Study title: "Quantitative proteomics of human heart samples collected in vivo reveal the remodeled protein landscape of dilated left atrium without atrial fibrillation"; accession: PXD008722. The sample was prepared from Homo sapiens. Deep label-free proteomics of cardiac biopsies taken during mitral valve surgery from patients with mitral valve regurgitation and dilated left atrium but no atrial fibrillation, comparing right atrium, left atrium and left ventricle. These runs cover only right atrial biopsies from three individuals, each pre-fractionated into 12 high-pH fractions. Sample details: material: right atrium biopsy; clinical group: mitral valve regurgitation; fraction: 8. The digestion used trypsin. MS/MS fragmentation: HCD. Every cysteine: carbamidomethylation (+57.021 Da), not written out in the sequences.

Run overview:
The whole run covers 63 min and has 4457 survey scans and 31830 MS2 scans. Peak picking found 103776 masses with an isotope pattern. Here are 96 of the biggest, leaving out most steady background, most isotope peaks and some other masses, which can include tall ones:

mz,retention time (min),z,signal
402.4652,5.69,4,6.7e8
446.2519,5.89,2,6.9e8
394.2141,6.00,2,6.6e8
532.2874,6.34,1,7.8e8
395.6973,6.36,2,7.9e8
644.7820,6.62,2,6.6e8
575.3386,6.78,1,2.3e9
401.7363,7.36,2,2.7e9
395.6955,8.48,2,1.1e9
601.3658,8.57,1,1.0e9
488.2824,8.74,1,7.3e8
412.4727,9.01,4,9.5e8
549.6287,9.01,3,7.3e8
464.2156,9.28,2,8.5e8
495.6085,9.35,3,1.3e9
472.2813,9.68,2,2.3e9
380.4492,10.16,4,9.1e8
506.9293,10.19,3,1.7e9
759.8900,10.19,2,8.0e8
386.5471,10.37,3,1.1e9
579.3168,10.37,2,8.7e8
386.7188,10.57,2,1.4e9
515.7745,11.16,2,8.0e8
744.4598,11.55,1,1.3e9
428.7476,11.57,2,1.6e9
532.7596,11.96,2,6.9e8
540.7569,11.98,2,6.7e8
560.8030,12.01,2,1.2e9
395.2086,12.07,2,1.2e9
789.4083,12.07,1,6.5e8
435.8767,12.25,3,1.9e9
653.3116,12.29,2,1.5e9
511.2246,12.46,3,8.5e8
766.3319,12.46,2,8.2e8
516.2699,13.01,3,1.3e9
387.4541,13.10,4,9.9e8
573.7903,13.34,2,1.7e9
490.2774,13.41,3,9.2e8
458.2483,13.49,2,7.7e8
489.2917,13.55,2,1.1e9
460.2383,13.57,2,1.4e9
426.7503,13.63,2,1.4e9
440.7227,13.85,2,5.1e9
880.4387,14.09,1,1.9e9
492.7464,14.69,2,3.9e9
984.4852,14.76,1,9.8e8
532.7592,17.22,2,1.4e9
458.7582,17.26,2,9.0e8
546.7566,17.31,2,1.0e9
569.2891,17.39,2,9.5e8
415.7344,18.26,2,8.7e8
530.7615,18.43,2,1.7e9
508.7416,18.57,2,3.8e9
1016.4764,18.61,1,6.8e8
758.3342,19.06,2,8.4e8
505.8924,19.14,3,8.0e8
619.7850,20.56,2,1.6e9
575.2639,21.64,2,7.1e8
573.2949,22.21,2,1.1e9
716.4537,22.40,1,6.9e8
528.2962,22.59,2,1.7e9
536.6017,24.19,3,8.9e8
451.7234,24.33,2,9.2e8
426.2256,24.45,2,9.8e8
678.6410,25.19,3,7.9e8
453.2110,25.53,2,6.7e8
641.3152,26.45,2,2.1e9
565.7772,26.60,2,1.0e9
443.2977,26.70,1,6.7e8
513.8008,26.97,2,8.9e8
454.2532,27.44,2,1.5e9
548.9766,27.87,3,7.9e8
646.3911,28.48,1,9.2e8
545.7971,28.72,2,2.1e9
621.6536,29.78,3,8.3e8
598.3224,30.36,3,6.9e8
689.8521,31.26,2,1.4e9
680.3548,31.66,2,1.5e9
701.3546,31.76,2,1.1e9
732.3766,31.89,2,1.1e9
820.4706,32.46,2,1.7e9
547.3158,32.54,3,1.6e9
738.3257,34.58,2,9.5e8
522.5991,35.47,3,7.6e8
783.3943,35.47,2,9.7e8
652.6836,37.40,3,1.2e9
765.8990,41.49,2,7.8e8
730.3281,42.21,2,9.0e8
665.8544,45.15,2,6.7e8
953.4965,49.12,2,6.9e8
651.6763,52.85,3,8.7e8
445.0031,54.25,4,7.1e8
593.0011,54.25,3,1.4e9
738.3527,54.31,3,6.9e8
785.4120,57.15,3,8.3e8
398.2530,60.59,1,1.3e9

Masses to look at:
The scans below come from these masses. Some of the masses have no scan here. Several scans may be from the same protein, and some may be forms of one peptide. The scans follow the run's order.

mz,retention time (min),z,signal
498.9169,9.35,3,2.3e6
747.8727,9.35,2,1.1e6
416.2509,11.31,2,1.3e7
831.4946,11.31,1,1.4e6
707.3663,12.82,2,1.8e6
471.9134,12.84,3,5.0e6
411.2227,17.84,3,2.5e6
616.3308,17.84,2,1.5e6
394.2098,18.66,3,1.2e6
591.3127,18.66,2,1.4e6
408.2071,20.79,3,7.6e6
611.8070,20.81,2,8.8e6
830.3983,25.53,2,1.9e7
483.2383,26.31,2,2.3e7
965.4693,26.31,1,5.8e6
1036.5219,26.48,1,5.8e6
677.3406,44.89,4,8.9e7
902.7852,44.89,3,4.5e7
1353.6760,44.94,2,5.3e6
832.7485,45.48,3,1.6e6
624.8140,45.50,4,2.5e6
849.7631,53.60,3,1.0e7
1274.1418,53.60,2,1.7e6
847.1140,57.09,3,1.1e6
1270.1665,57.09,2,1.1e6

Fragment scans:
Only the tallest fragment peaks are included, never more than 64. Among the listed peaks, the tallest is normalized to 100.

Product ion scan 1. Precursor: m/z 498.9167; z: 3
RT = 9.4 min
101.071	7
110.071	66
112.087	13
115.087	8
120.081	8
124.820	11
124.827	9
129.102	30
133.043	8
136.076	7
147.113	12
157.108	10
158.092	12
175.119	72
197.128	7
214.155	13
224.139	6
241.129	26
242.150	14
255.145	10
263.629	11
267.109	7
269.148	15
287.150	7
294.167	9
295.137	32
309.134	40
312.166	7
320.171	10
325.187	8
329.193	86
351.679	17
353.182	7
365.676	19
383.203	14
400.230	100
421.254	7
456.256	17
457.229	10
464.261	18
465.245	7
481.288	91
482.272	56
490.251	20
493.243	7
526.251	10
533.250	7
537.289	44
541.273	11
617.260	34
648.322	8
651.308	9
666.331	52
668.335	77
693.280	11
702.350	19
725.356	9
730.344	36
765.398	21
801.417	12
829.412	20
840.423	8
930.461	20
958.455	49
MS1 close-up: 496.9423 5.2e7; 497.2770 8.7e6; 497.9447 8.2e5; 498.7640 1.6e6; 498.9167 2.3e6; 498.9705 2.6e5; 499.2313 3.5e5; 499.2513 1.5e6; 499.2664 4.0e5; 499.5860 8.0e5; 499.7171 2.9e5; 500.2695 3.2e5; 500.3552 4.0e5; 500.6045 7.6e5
Peak annotations:
* 175.119 = y1 +R
* 400.230 = y3 +PQ
* 537.289 = y4 +H
* 269.148 = y4++
* 666.331 = y5 +E
* 765.398 = y6 +V
* 383.203 = y6++
* 294.167 = b2 +RH
* 457.229 = b3 +Y
* 617.260 = b4 +C
* 309.134 = b4++
* 730.344 = b5 +L
* 365.676 = b5++
* 829.412 = b6 +V
* 958.455 = b7 +E
* 157.108 = y1-H2O
* 158.092 = y1-NH3
* 648.322 = y5-H2O
* 702.350 = a5
* 801.417 = a6
* 930.461 = a7
* 493.243 = prec-NH3+++
* 267.109 = internal EH
* 101.071 = immonium Q
* 110.071 = immonium H
* 112.087 = immonium R-NH3
* 133.043 = immonium C(cam)
* 136.076 = immonium Y
Candidate: RHYCLVEHPQR
Confidence: very strong, 99%
From: Ryanodine receptor 2 (RYR2, Q92736)
Likely interfering peptide: RLGEPDGPR (2+), giving y3 329.193, b4 456.256, y5 541.273, b6 668.335, b7 725.356, y8 840.423

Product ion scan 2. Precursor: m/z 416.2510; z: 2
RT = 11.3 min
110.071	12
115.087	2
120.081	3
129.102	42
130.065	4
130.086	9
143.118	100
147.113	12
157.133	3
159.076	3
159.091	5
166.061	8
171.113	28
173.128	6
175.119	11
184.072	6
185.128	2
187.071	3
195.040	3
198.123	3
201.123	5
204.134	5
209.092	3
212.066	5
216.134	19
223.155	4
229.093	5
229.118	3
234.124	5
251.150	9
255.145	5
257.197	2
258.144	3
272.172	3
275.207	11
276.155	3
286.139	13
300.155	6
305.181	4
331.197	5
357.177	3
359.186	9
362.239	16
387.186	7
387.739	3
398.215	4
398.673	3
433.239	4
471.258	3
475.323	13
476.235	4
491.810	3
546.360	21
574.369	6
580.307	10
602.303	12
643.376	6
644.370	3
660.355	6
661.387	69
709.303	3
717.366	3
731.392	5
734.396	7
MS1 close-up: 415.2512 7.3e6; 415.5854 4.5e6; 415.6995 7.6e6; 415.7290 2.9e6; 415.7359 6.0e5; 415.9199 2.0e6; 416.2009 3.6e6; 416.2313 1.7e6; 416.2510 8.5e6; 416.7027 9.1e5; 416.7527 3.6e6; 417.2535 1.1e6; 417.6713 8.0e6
Peak annotations:
* 147.113 = y1 +K
* 275.207 = y2 +K
* 362.239 = y3 +S
* 475.323 = y4 +L
* 546.360 = y5 +A
* 661.387 = y6 +D
* 331.197 = y6++
* 387.739 = y7++ +L
* 171.113 = b2 +GL
* 286.139 = b3 +D
* 357.177 = b4 +A
* 129.102 = y1-H2O
* 130.086 = y1-NH3
* 257.197 = y2-H2O
* 643.376 = y6-H2O
* 143.118 = a2
* 258.144 = a3
* 157.133 = internal AL-CO
* 159.076 = internal DA-CO
* 173.128 = internal LS-CO
* 185.128 = internal AL
* 187.071 = internal DA
* 198.123 = internal SK-H2O
* 201.123 = internal LS
* 216.134 = internal SK
* 229.118 = internal LD
* 300.155 = internal LDA
* 387.186 = internal DALS
Candidate: GLDALSKK
Confidence: very strong, 99%
From: Ryanodine receptor 2 (RYR2, Q92736)

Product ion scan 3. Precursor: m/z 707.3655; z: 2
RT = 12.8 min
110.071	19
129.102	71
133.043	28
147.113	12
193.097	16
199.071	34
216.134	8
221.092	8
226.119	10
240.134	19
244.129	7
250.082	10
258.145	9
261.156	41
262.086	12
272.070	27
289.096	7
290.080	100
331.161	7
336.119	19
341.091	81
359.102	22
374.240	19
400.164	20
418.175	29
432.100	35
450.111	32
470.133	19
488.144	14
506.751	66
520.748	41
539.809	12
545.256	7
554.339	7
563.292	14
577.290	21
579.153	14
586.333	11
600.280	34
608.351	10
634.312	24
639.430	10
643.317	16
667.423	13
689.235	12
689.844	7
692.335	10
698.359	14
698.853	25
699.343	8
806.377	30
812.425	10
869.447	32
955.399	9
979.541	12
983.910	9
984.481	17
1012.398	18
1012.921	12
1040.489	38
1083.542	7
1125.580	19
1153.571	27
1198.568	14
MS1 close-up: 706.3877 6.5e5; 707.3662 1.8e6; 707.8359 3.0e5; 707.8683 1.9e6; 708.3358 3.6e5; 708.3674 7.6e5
Peak annotations:
* 147.113 = y1 +K
* 261.156 = y2 +N
* 374.240 = y3 +L
* 608.351 = y5 +PH
* 979.541 = y8 +TRN
* 539.809 = y9++ +V
* 221.092 = b2 +GY
* 336.119 = b3 +D
* 692.335 = b6 +VTR
* 806.377 = b7 +N
* 1040.489 = b9 +PH
* 520.748 = b9++
* 1153.571 = b10 +L
* 577.290 = b10++
* 634.312 = b11++ +N
* 129.102 = y1-H2O
* 244.129 = y2-NH3
* 193.097 = a2
* 1125.580 = a10
* 698.359 = prec-H2O++
* 698.853 = prec-NH3++
* 110.071 = immonium H
Candidate: GYDVTRNPHLNK
Confidence: very strong, 99%
From: NADP-dependent malic enzyme, mitochondrial (ME3, Q16798)

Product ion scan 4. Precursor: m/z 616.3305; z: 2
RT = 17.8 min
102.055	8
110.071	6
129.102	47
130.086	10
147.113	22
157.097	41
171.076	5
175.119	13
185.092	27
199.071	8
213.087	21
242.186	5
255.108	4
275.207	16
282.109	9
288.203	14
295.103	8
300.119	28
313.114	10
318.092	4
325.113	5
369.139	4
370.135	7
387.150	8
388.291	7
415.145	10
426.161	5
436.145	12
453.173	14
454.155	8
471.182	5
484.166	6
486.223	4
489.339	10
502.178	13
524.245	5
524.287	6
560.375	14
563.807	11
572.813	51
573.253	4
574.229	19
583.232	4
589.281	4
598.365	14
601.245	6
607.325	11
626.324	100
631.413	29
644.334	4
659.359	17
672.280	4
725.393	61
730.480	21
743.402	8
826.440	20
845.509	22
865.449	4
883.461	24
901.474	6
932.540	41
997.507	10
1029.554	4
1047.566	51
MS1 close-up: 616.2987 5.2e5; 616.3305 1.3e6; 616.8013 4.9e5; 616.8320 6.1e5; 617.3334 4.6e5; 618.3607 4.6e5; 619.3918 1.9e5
Peak annotations:
* 147.113 = y1 +K
* 275.207 = y2 +K
* 388.291 = y3 +L
* 489.339 = y4 +T
* 560.375 = y5 +A
* 631.413 = y6 +A
* 730.480 = y7 +V
* 845.509 = y8 +D
* 932.540 = y9 +S
* 1047.566 = y10 +D
* 524.287 = y10++
* 572.813 = y11++ +P
* 185.092 = b2 +SP
* 300.119 = b3 +D
* 387.150 = b4 +S
* 502.178 = b5 +D
* 601.245 = b6 +V
* 672.280 = b7 +A
* 129.102 = y1-H2O
* 130.086 = y1-NH3
* 1029.554 = y10-H2O
* 563.807 = y11-H2O++
* 282.109 = b3-H2O
* 369.139 = b4-H2O
* 484.166 = b5-H2O
* 583.232 = b6-H2O
* 157.097 = a2
* 573.253 = a6
* 607.325 = prec-H2O++
* 213.087 = internal PD
* 242.186 = internal LK
* 318.092 = internal DSD
* 415.145 = internal PDSD
Candidate: SPDSDVAATLKK
Confidence: very strong, 99%
From: Eukaryotic translation initiation factor 5B (EIF5B, O60841)

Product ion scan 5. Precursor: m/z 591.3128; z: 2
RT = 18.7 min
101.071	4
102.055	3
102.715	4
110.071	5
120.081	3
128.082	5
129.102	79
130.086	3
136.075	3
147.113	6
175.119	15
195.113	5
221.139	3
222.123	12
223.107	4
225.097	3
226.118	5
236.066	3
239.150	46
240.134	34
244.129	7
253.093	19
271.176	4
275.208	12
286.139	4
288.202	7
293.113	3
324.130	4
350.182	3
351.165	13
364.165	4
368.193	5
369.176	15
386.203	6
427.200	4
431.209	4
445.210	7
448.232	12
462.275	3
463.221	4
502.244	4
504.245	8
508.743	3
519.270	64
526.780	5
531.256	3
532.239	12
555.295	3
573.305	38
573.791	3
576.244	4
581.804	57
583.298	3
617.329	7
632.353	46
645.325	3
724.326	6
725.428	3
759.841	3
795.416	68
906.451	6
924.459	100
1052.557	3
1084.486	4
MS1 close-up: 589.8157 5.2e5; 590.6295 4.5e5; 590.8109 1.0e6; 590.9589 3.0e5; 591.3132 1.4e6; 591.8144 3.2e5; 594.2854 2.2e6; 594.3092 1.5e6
Peak annotations:
* 175.119 = y1 +R
* 288.202 = y2 +L
* 448.232 = y3 +C
* 519.270 = y4 +A
* 632.353 = y5 +I
* 795.416 = y6 +Y
* 924.459 = y7 +E
* 1052.557 = y8 +K
* 526.780 = y8++
* 386.203 = b3 +QKE
* 271.176 = y2-NH3
* 431.209 = y3-NH3
* 502.244 = y4-NH3
* 906.451 = y7-H2O
* 239.150 = b2-H2O
* 240.134 = b2-NH3
* 368.193 = b3-H2O
* 369.176 = b3-NH3
* 531.256 = b4-H2O
* 532.239 = b4-NH3
* 645.325 = b5-NH3
* 101.071 = a1
* 581.804 = prec-H2O++
* 293.113 = internal EY
* 102.055 = immonium E
* 136.075 = immonium Y
Candidate: QKEYIACLR with an M+1 precursor
Confidence: very strong, 99%
From: Leucine-rich repeat flightless-interacting protein 2 (LRRFIP2, Q9Y608)

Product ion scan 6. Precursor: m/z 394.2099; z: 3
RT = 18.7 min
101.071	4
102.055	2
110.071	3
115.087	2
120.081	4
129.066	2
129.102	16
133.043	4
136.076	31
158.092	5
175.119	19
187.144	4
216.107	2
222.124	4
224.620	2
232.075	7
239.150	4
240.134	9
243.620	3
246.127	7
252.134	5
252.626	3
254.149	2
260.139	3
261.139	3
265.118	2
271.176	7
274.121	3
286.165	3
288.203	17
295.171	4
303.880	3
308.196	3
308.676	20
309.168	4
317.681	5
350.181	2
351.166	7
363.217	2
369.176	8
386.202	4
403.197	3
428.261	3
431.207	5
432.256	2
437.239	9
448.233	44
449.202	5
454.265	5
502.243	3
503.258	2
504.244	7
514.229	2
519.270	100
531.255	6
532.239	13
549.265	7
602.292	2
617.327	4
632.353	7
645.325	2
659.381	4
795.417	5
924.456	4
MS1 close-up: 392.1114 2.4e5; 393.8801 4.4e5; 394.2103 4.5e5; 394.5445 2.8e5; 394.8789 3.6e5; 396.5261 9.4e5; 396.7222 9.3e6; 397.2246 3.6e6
Peak annotations:
* 175.119 = y1 +R
* 288.203 = y2 +L
* 448.233 = y3 +C
* 224.620 = y3++
* 519.270 = y4 +A
* 260.139 = y4++
* 632.353 = y5 +I
* 795.417 = y6 +Y
* 924.456 = y7 +E
* 386.202 = b3 +QKE
* 549.265 = b4 +Y
* 158.092 = y1-NH3
* 271.176 = y2-NH3
* 431.207 = y3-NH3
* 216.107 = y3-NH3++
* 502.243 = y4-NH3
* 239.150 = b2-H2O
* 240.134 = b2-NH3
* 120.081 = b2-H2O++
* 369.176 = b3-NH3
* 531.255 = b4-H2O
* 532.239 = b4-NH3
* 645.325 = b5-NH3
* 101.071 = a1
* 232.075 = internal AC
* 246.127 = internal CL-CO
* 274.121 = internal CL
* 102.055 = immonium E
* 133.043 = immonium C(cam)
* 136.076 = immonium Y
Candidate: QKEYIACLR
Confidence: very strong, 99%
From: Leucine-rich repeat flightless-interacting protein 2 (LRRFIP2, Q9Y608)

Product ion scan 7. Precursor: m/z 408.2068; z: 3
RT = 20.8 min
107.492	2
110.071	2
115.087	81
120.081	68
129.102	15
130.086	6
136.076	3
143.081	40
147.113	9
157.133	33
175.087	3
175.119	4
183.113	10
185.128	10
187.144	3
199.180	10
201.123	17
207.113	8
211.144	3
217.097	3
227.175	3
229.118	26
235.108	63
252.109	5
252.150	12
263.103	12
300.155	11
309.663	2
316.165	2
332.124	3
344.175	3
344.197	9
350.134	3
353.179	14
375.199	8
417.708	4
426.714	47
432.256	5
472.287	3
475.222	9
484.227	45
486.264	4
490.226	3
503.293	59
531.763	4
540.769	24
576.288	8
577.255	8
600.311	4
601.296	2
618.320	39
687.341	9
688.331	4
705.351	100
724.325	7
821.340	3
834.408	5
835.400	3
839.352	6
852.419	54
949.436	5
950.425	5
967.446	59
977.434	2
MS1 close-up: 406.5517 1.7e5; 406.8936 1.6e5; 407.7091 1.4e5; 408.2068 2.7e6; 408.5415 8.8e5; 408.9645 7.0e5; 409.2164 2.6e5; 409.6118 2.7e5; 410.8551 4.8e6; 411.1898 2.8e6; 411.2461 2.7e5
Peak annotations:
* 147.113 = y1 +K
* 432.256 = y3 +RE
* 503.293 = y4 +A
* 252.150 = y4++
* 618.320 = y5 +D
* 309.663 = y5++
* 705.351 = y6 +S
* 353.179 = y6++
* 852.419 = y7 +F
* 426.714 = y7++
* 967.446 = y8 +D
* 484.227 = y8++
* 540.769 = y9++ +L
* 576.288 = y10++ +A
* 143.081 = b2 +AA
* 129.102 = y1-H2O
* 130.086 = y1-NH3
* 486.264 = y4-NH3
* 600.311 = y5-H2O
* 601.296 = y5-NH3
* 687.341 = y6-H2O
* 688.331 = y6-NH3
* 344.175 = y6-H2O++
* 834.408 = y7-H2O
* 835.400 = y7-NH3
* 417.708 = y7-H2O++
* 949.436 = y8-H2O
* 950.425 = y8-NH3
* 475.222 = y8-H2O++
* 531.763 = y9-H2O++
* 115.087 = a2
* 157.133 = internal AL-CO
* 185.128 = internal AL
* 201.123 = internal LD-CO
* 207.113 = internal FS-CO
* 217.097 = internal FS-H2O
* 229.118 = internal LD
* 235.108 = internal FS
* 263.103 = internal DF
* 300.155 = internal ALD
* 332.124 = internal DFS-H2O
* 350.134 = internal DFS
* 120.081 = immonium F
Candidate: AALDFSDAREK
Confidence: very strong, 99%
From: Ryanodine receptor 2 (RYR2, Q92736)

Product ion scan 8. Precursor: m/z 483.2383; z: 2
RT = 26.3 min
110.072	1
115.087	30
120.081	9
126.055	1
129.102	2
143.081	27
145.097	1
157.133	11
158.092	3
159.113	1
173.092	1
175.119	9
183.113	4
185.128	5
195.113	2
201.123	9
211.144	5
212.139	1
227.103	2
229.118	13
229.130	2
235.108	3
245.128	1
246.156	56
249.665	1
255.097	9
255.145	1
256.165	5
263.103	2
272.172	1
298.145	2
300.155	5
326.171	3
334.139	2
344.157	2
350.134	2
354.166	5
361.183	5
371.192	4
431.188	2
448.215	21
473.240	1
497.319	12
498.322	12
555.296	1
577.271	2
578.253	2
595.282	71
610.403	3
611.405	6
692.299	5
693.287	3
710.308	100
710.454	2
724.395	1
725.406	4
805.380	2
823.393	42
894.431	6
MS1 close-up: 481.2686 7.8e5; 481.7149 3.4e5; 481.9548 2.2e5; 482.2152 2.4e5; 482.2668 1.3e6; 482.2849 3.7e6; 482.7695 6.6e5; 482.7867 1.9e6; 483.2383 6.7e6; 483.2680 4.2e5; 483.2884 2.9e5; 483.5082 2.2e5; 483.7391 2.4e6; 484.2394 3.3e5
Compared with scan 7, the neutral mass is about 257.14 Da lighter. Shared peaks include that scan's b2. Shifted by that mass: scan 7's y3 to 175.119 (y1 here), y4 to 246.156 (y2 here), y5 to 361.183 (y3 here), y6 to 448.215 (y4 here), y7 to 595.282 (y5 here).
Peak annotations:
* 175.119 = y1 +R
* 246.156 = y2 +A
* 361.183 = y3 +D
* 448.215 = y4 +S
* 595.282 = y5 +F
* 298.145 = y5++
* 710.308 = y6 +D
* 823.393 = y7 +L
* 894.431 = y8 +A
* 143.081 = b2 +AA
* 256.165 = b3 +L
* 371.192 = b4 +D
* 158.092 = y1-NH3
* 229.130 = y2-NH3
* 344.157 = y3-NH3
* 431.188 = y4-NH3
* 577.271 = y5-H2O
* 578.253 = y5-NH3
* 692.299 = y6-H2O
* 693.287 = y6-NH3
* 805.380 = y7-H2O
* 115.087 = a2
* 157.133 = internal AL-CO
* 185.128 = internal AL
* 201.123 = internal LD-CO
* 229.118 = internal LD
* 235.108 = internal FS
* 263.103 = internal DF
* 300.155 = internal ALD
* 350.134 = internal DFS
* 120.081 = immonium F
Candidate: AALDFSDAR
Confidence: very strong, 99%
From: Ryanodine receptor 2 (RYR2, Q92736)

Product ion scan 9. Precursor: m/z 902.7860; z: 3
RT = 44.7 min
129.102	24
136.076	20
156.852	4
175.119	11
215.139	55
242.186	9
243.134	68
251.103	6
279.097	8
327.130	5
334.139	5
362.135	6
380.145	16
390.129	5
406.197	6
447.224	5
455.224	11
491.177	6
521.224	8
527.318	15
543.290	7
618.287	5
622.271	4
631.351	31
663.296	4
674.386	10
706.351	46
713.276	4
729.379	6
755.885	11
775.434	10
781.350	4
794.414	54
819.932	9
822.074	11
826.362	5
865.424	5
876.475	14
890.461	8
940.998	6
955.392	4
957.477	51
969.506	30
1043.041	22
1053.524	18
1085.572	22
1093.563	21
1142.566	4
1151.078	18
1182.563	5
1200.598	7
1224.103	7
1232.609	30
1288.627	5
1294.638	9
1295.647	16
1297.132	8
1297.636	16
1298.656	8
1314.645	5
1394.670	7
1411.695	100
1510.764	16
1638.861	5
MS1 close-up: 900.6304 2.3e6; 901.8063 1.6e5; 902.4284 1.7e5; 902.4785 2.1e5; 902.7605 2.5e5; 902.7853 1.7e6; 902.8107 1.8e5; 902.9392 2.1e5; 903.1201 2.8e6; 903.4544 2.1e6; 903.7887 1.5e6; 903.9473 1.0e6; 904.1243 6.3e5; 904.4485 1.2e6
Peak annotations:
* 175.119 = y1 +R
* 631.351 = y6
* 794.414 = y7 +Y
* 957.477 = y8 +Y
* 1085.572 = y9 +K
* 543.290 = y9++
* 1200.598 = y10 +D
* 1314.645 = y11 +N
* 1411.695 = y12 +P
* 706.351 = y12++
* 1510.764 = y13 +V
* 755.885 = y13++
* 1638.861 = y14 +K
* 819.932 = y14++
* 876.475 = y15++ +L
* 940.998 = y16++ +E
* 969.506 = y17++ +G
* 1043.041 = y18++ +F
* 1093.563 = y19++ +T
* 1151.078 = y20++ +D
* 1232.609 = y21++ +Y
* 822.074 = y21+++
* 1297.132 = y22++ +E
* 243.134 = b2 +IE
* 406.197 = b3 +Y
* 521.224 = b4 +D
* 622.271 = b5 +T
* 826.362 = b7 +FG
* 1295.647 = b11
* 1394.670 = y12-NH3
* 1142.566 = y20-NH3++
* 1224.103 = y21-NH3++
* 1288.627 = y22-NH3++
* 215.139 = a2
* 242.186 = internal LK
* 251.103 = internal YD-CO
* 279.097 = internal YD
* 327.130 = internal PND
* 334.139 = internal FGE
* 362.135 = internal YDT-H2O
* 380.145 = internal YDT
* 447.224 = internal FGEL
* 455.224 = internal PNDK
* 618.287 = internal PNDKY
* 781.350 = internal PNDKYY
* 136.076 = immonium Y
* 1297.636 = y22++ isotope
Candidate: IEYDTFGELKVPNDKYYGAQTVR
Confidence: very strong, 99%
From: Fumarate hydratase, mitochondrial (FH, P07954)

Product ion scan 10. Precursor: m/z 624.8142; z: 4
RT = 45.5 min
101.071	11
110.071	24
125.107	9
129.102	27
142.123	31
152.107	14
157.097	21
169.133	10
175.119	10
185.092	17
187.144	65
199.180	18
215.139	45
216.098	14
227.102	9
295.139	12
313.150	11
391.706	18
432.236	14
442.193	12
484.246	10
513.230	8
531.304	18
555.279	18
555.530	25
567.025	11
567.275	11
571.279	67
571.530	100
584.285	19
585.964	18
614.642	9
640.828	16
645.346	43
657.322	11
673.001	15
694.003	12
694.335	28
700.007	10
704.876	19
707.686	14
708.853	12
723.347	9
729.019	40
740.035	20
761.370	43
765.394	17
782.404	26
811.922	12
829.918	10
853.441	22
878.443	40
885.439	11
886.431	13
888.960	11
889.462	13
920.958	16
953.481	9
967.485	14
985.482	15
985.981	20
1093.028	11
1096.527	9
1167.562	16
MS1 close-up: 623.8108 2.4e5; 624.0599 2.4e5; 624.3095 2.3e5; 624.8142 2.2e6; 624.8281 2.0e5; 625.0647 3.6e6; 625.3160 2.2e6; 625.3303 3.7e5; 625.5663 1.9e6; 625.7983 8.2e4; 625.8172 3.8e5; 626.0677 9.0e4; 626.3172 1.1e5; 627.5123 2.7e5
Peak annotations:
* 175.119 = y1 +R
* 432.236 = y3 +WA
* 531.304 = y4 +V
* 645.346 = y5 +N
* 782.404 = y6 +H
* 391.706 = y6++
* 853.441 = y7 +A
* 967.485 = y8 +N
* 484.246 = y8++
* 1096.527 = y9 +E
* 1167.562 = y10 +A
* 584.285 = y10++
* 640.828 = y11++ +L
* 704.876 = y12++ +K
* 811.922 = y14++ +VD
* 885.439 = y15++ +M[Oxidation]
* 920.958 = y16++ +A
* 985.482 = y17++ +E
* 657.322 = y17+++
* 700.007 = y18+++ +Q
* 1093.028 = y19++ +S
* 729.019 = y19+++
* 761.370 = y20+++ +P
* 571.279 = y20++++
* 215.139 = b2 +LT
* 888.960 = y16-CH4SO++
* 953.481 = y17-CH4SO++
* 187.144 = a2
* 157.097 = internal PS-CO
* 185.092 = internal PS
* 216.098 = internal SQ
* 295.139 = internal PSQ-H2O
* 313.150 = internal PSQ
* 442.193 = internal PSQE
* 513.230 = internal PSQEA
* 101.071 = immonium Q
* 110.071 = immonium H
* 571.530 = y20++++ isotope
* 889.462 = y16-CH4SO++ isotope
* 985.981 = y17++ isotope
Candidate: LTPSQEAM[Oxidation]VDKLAENAHNVWAR
Confidence: very strong, 99%
From: Ryanodine receptor 2 (RYR2, Q92736)

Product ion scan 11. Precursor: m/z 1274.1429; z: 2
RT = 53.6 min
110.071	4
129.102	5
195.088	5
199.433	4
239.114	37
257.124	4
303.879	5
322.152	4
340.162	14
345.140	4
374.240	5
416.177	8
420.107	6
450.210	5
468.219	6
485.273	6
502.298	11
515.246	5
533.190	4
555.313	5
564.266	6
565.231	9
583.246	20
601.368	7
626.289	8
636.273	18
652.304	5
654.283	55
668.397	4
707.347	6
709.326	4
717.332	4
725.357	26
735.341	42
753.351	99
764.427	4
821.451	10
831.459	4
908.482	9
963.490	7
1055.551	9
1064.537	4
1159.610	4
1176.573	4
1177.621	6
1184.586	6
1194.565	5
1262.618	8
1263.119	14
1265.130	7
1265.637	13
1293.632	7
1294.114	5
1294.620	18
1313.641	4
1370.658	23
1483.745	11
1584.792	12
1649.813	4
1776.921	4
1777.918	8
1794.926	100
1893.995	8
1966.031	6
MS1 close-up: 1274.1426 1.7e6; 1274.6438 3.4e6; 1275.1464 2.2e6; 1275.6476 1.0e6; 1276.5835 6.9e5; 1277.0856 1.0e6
Peak annotations:
* 374.240 = y3 +QVK
* 502.298 = y4 +Q
* 601.368 = y5 +V
* 764.427 = y6 +Y
* 821.451 = y7 +G
* 908.482 = y8 +S
* 1055.551 = y9 +F
* 1184.586 = y10 +E
* 1313.641 = y11 +Q[Deamidated]
* 1370.658 = y12 +G
* 1483.745 = y13 +L
* 1584.792 = y14 +T
* 1794.926 = y16 +PL
* 1893.995 = y17 +V
* 239.114 = b2 +TH
* 340.162 = b3 +T
* 468.219 = b4 +Q
* 583.246 = b5 +D
* 654.283 = b6 +A
* 753.351 = b7 +V
* 963.490 = b9 +PL
* 1064.537 = b10 +T
* 1177.621 = b11 +L
* 129.102 = y1-H2O
* 485.273 = y4-NH3
* 1776.921 = y16-H2O
* 322.152 = b3-H2O
* 450.210 = b4-H2O
* 565.231 = b5-H2O
* 636.273 = b6-H2O
* 735.341 = b7-H2O
* 1159.610 = b11-H2O
* 626.289 = a6
* 725.357 = a7
* 1265.130 = prec-H2O++
* 1265.637 = prec-NH3++
* 257.124 = internal QQ
* 345.140 = internal TQD
* 416.177 = internal TQDA
* 110.071 = immonium H
* 1777.918 = y16-H2O isotope
Candidate: THTQDAVPLTLGQ[Deamidated]EFSGYVQQVK
Confidence: very strong, 99%
From: Fumarate hydratase, mitochondrial (FH, P07954)

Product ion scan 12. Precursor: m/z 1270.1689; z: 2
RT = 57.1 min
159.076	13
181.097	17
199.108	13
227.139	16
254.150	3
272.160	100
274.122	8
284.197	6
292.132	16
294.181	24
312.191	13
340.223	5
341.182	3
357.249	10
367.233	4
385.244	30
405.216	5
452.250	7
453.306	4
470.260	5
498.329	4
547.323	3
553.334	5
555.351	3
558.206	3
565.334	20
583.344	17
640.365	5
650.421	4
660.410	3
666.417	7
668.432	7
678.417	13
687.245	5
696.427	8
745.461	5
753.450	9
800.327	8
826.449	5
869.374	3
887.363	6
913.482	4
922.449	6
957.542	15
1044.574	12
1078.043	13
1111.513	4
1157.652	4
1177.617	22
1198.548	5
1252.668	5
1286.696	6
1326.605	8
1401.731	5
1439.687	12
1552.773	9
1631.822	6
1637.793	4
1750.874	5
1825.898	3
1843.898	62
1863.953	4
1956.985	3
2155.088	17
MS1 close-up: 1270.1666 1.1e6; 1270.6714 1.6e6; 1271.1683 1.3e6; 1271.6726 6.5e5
Peak annotations:
* 292.132 = y2 +CL
* 405.216 = y3 +L
* 745.461 = y6 +KVI
* 957.542 = y8 +PD
* 1044.574 = y9 +S
* 1157.652 = y10 +I
* 1286.696 = y11 +E
* 1401.731 = y12 +D
* 1631.822 = y14 +TE
* 1843.898 = y16 +PD
* 922.449 = y16++
* 1956.985 = y17 +I
* 2155.088 = y19 +PT
* 1078.043 = y19++
* 159.076 = b2 +SA
* 272.160 = b3 +L
* 385.244 = b4 +L
* 583.344 = b6 +PT
* 696.427 = b7 +I
* 274.122 = y2-H2O
* 1825.898 = y16-H2O
* 254.150 = b3-H2O
* 367.233 = b4-H2O
* 565.334 = b6-H2O
* 678.417 = b7-H2O
* 357.249 = a4
* 555.351 = a6
* 668.432 = a7
* 181.097 = internal PT-H2O
* 199.108 = internal PT
* 294.181 = internal LPT-H2O
* 312.191 = internal LPT
* 341.182 = internal PDK
* 553.334 = internal PDKVI
* 558.206 = internal PDTED
* 666.417 = internal PDKVIL
* 687.245 = internal PDTEDE
Candidate: SALLPTIPDTEDEISPDKVILCL
Confidence: very strong, 99%
From: Protein cereblon (CRBN, Q96SW2)

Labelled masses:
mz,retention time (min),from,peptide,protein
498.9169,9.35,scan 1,RHYCLVEHPQR,RYR2
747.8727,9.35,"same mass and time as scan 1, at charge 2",RHYCLVEHPQR,RYR2
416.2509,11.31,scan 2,GLDALSKK,RYR2
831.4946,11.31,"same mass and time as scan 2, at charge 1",GLDALSKK,RYR2
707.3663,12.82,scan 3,GYDVTRNPHLNK,ME3
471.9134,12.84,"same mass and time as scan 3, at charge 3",GYDVTRNPHLNK,ME3
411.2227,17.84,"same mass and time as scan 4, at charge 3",SPDSDVAATLKK,EIF5B
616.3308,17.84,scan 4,SPDSDVAATLKK,EIF5B
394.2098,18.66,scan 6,QKEYIACLR,LRRFIP2
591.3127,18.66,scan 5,QKEYIACLR with an M+1 precursor,LRRFIP2
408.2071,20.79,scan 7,AALDFSDAREK,RYR2
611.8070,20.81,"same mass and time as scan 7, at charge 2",AALDFSDAREK,RYR2
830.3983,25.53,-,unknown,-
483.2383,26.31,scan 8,AALDFSDAR,RYR2
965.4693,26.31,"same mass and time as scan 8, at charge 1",AALDFSDAR,RYR2
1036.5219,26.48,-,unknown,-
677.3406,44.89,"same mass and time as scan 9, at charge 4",IEYDTFGELKVPNDKYYGAQTVR,FH
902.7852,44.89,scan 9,IEYDTFGELKVPNDKYYGAQTVR,FH
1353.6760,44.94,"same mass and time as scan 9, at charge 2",IEYDTFGELKVPNDKYYGAQTVR,FH
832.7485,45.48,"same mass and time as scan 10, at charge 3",LTPSQEAM[Oxidation]VDKLAENAHNVWAR,RYR2
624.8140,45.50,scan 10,LTPSQEAM[Oxidation]VDKLAENAHNVWAR,RYR2
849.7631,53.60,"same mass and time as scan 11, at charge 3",THTQDAVPLTLGQ[Deamidated]EFSGYVQQVK,FH
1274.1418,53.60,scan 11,THTQDAVPLTLGQ[Deamidated]EFSGYVQQVK,FH
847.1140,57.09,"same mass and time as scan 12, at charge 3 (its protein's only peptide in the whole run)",SALLPTIPDTEDEISPDKVILCL,CRBN (rests on one peptide)
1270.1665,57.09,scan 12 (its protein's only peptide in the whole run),SALLPTIPDTEDEISPDKVILCL,CRBN (rests on one peptide)

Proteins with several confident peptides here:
- Scans 1, 2, 7, 8 and 10: 5 peptides of Ryanodine receptor 2 (RYR2, Q92736). These scans cover residues 432-439, 988-1009, 3571-3581 and 4675-4685 of its 4967 residues.
- Scans 9 and 11: 2 peptides of Fumarate hydratase, mitochondrial (FH, P07954). These scans cover residues 52-74 and 234-256 of its 510 residues.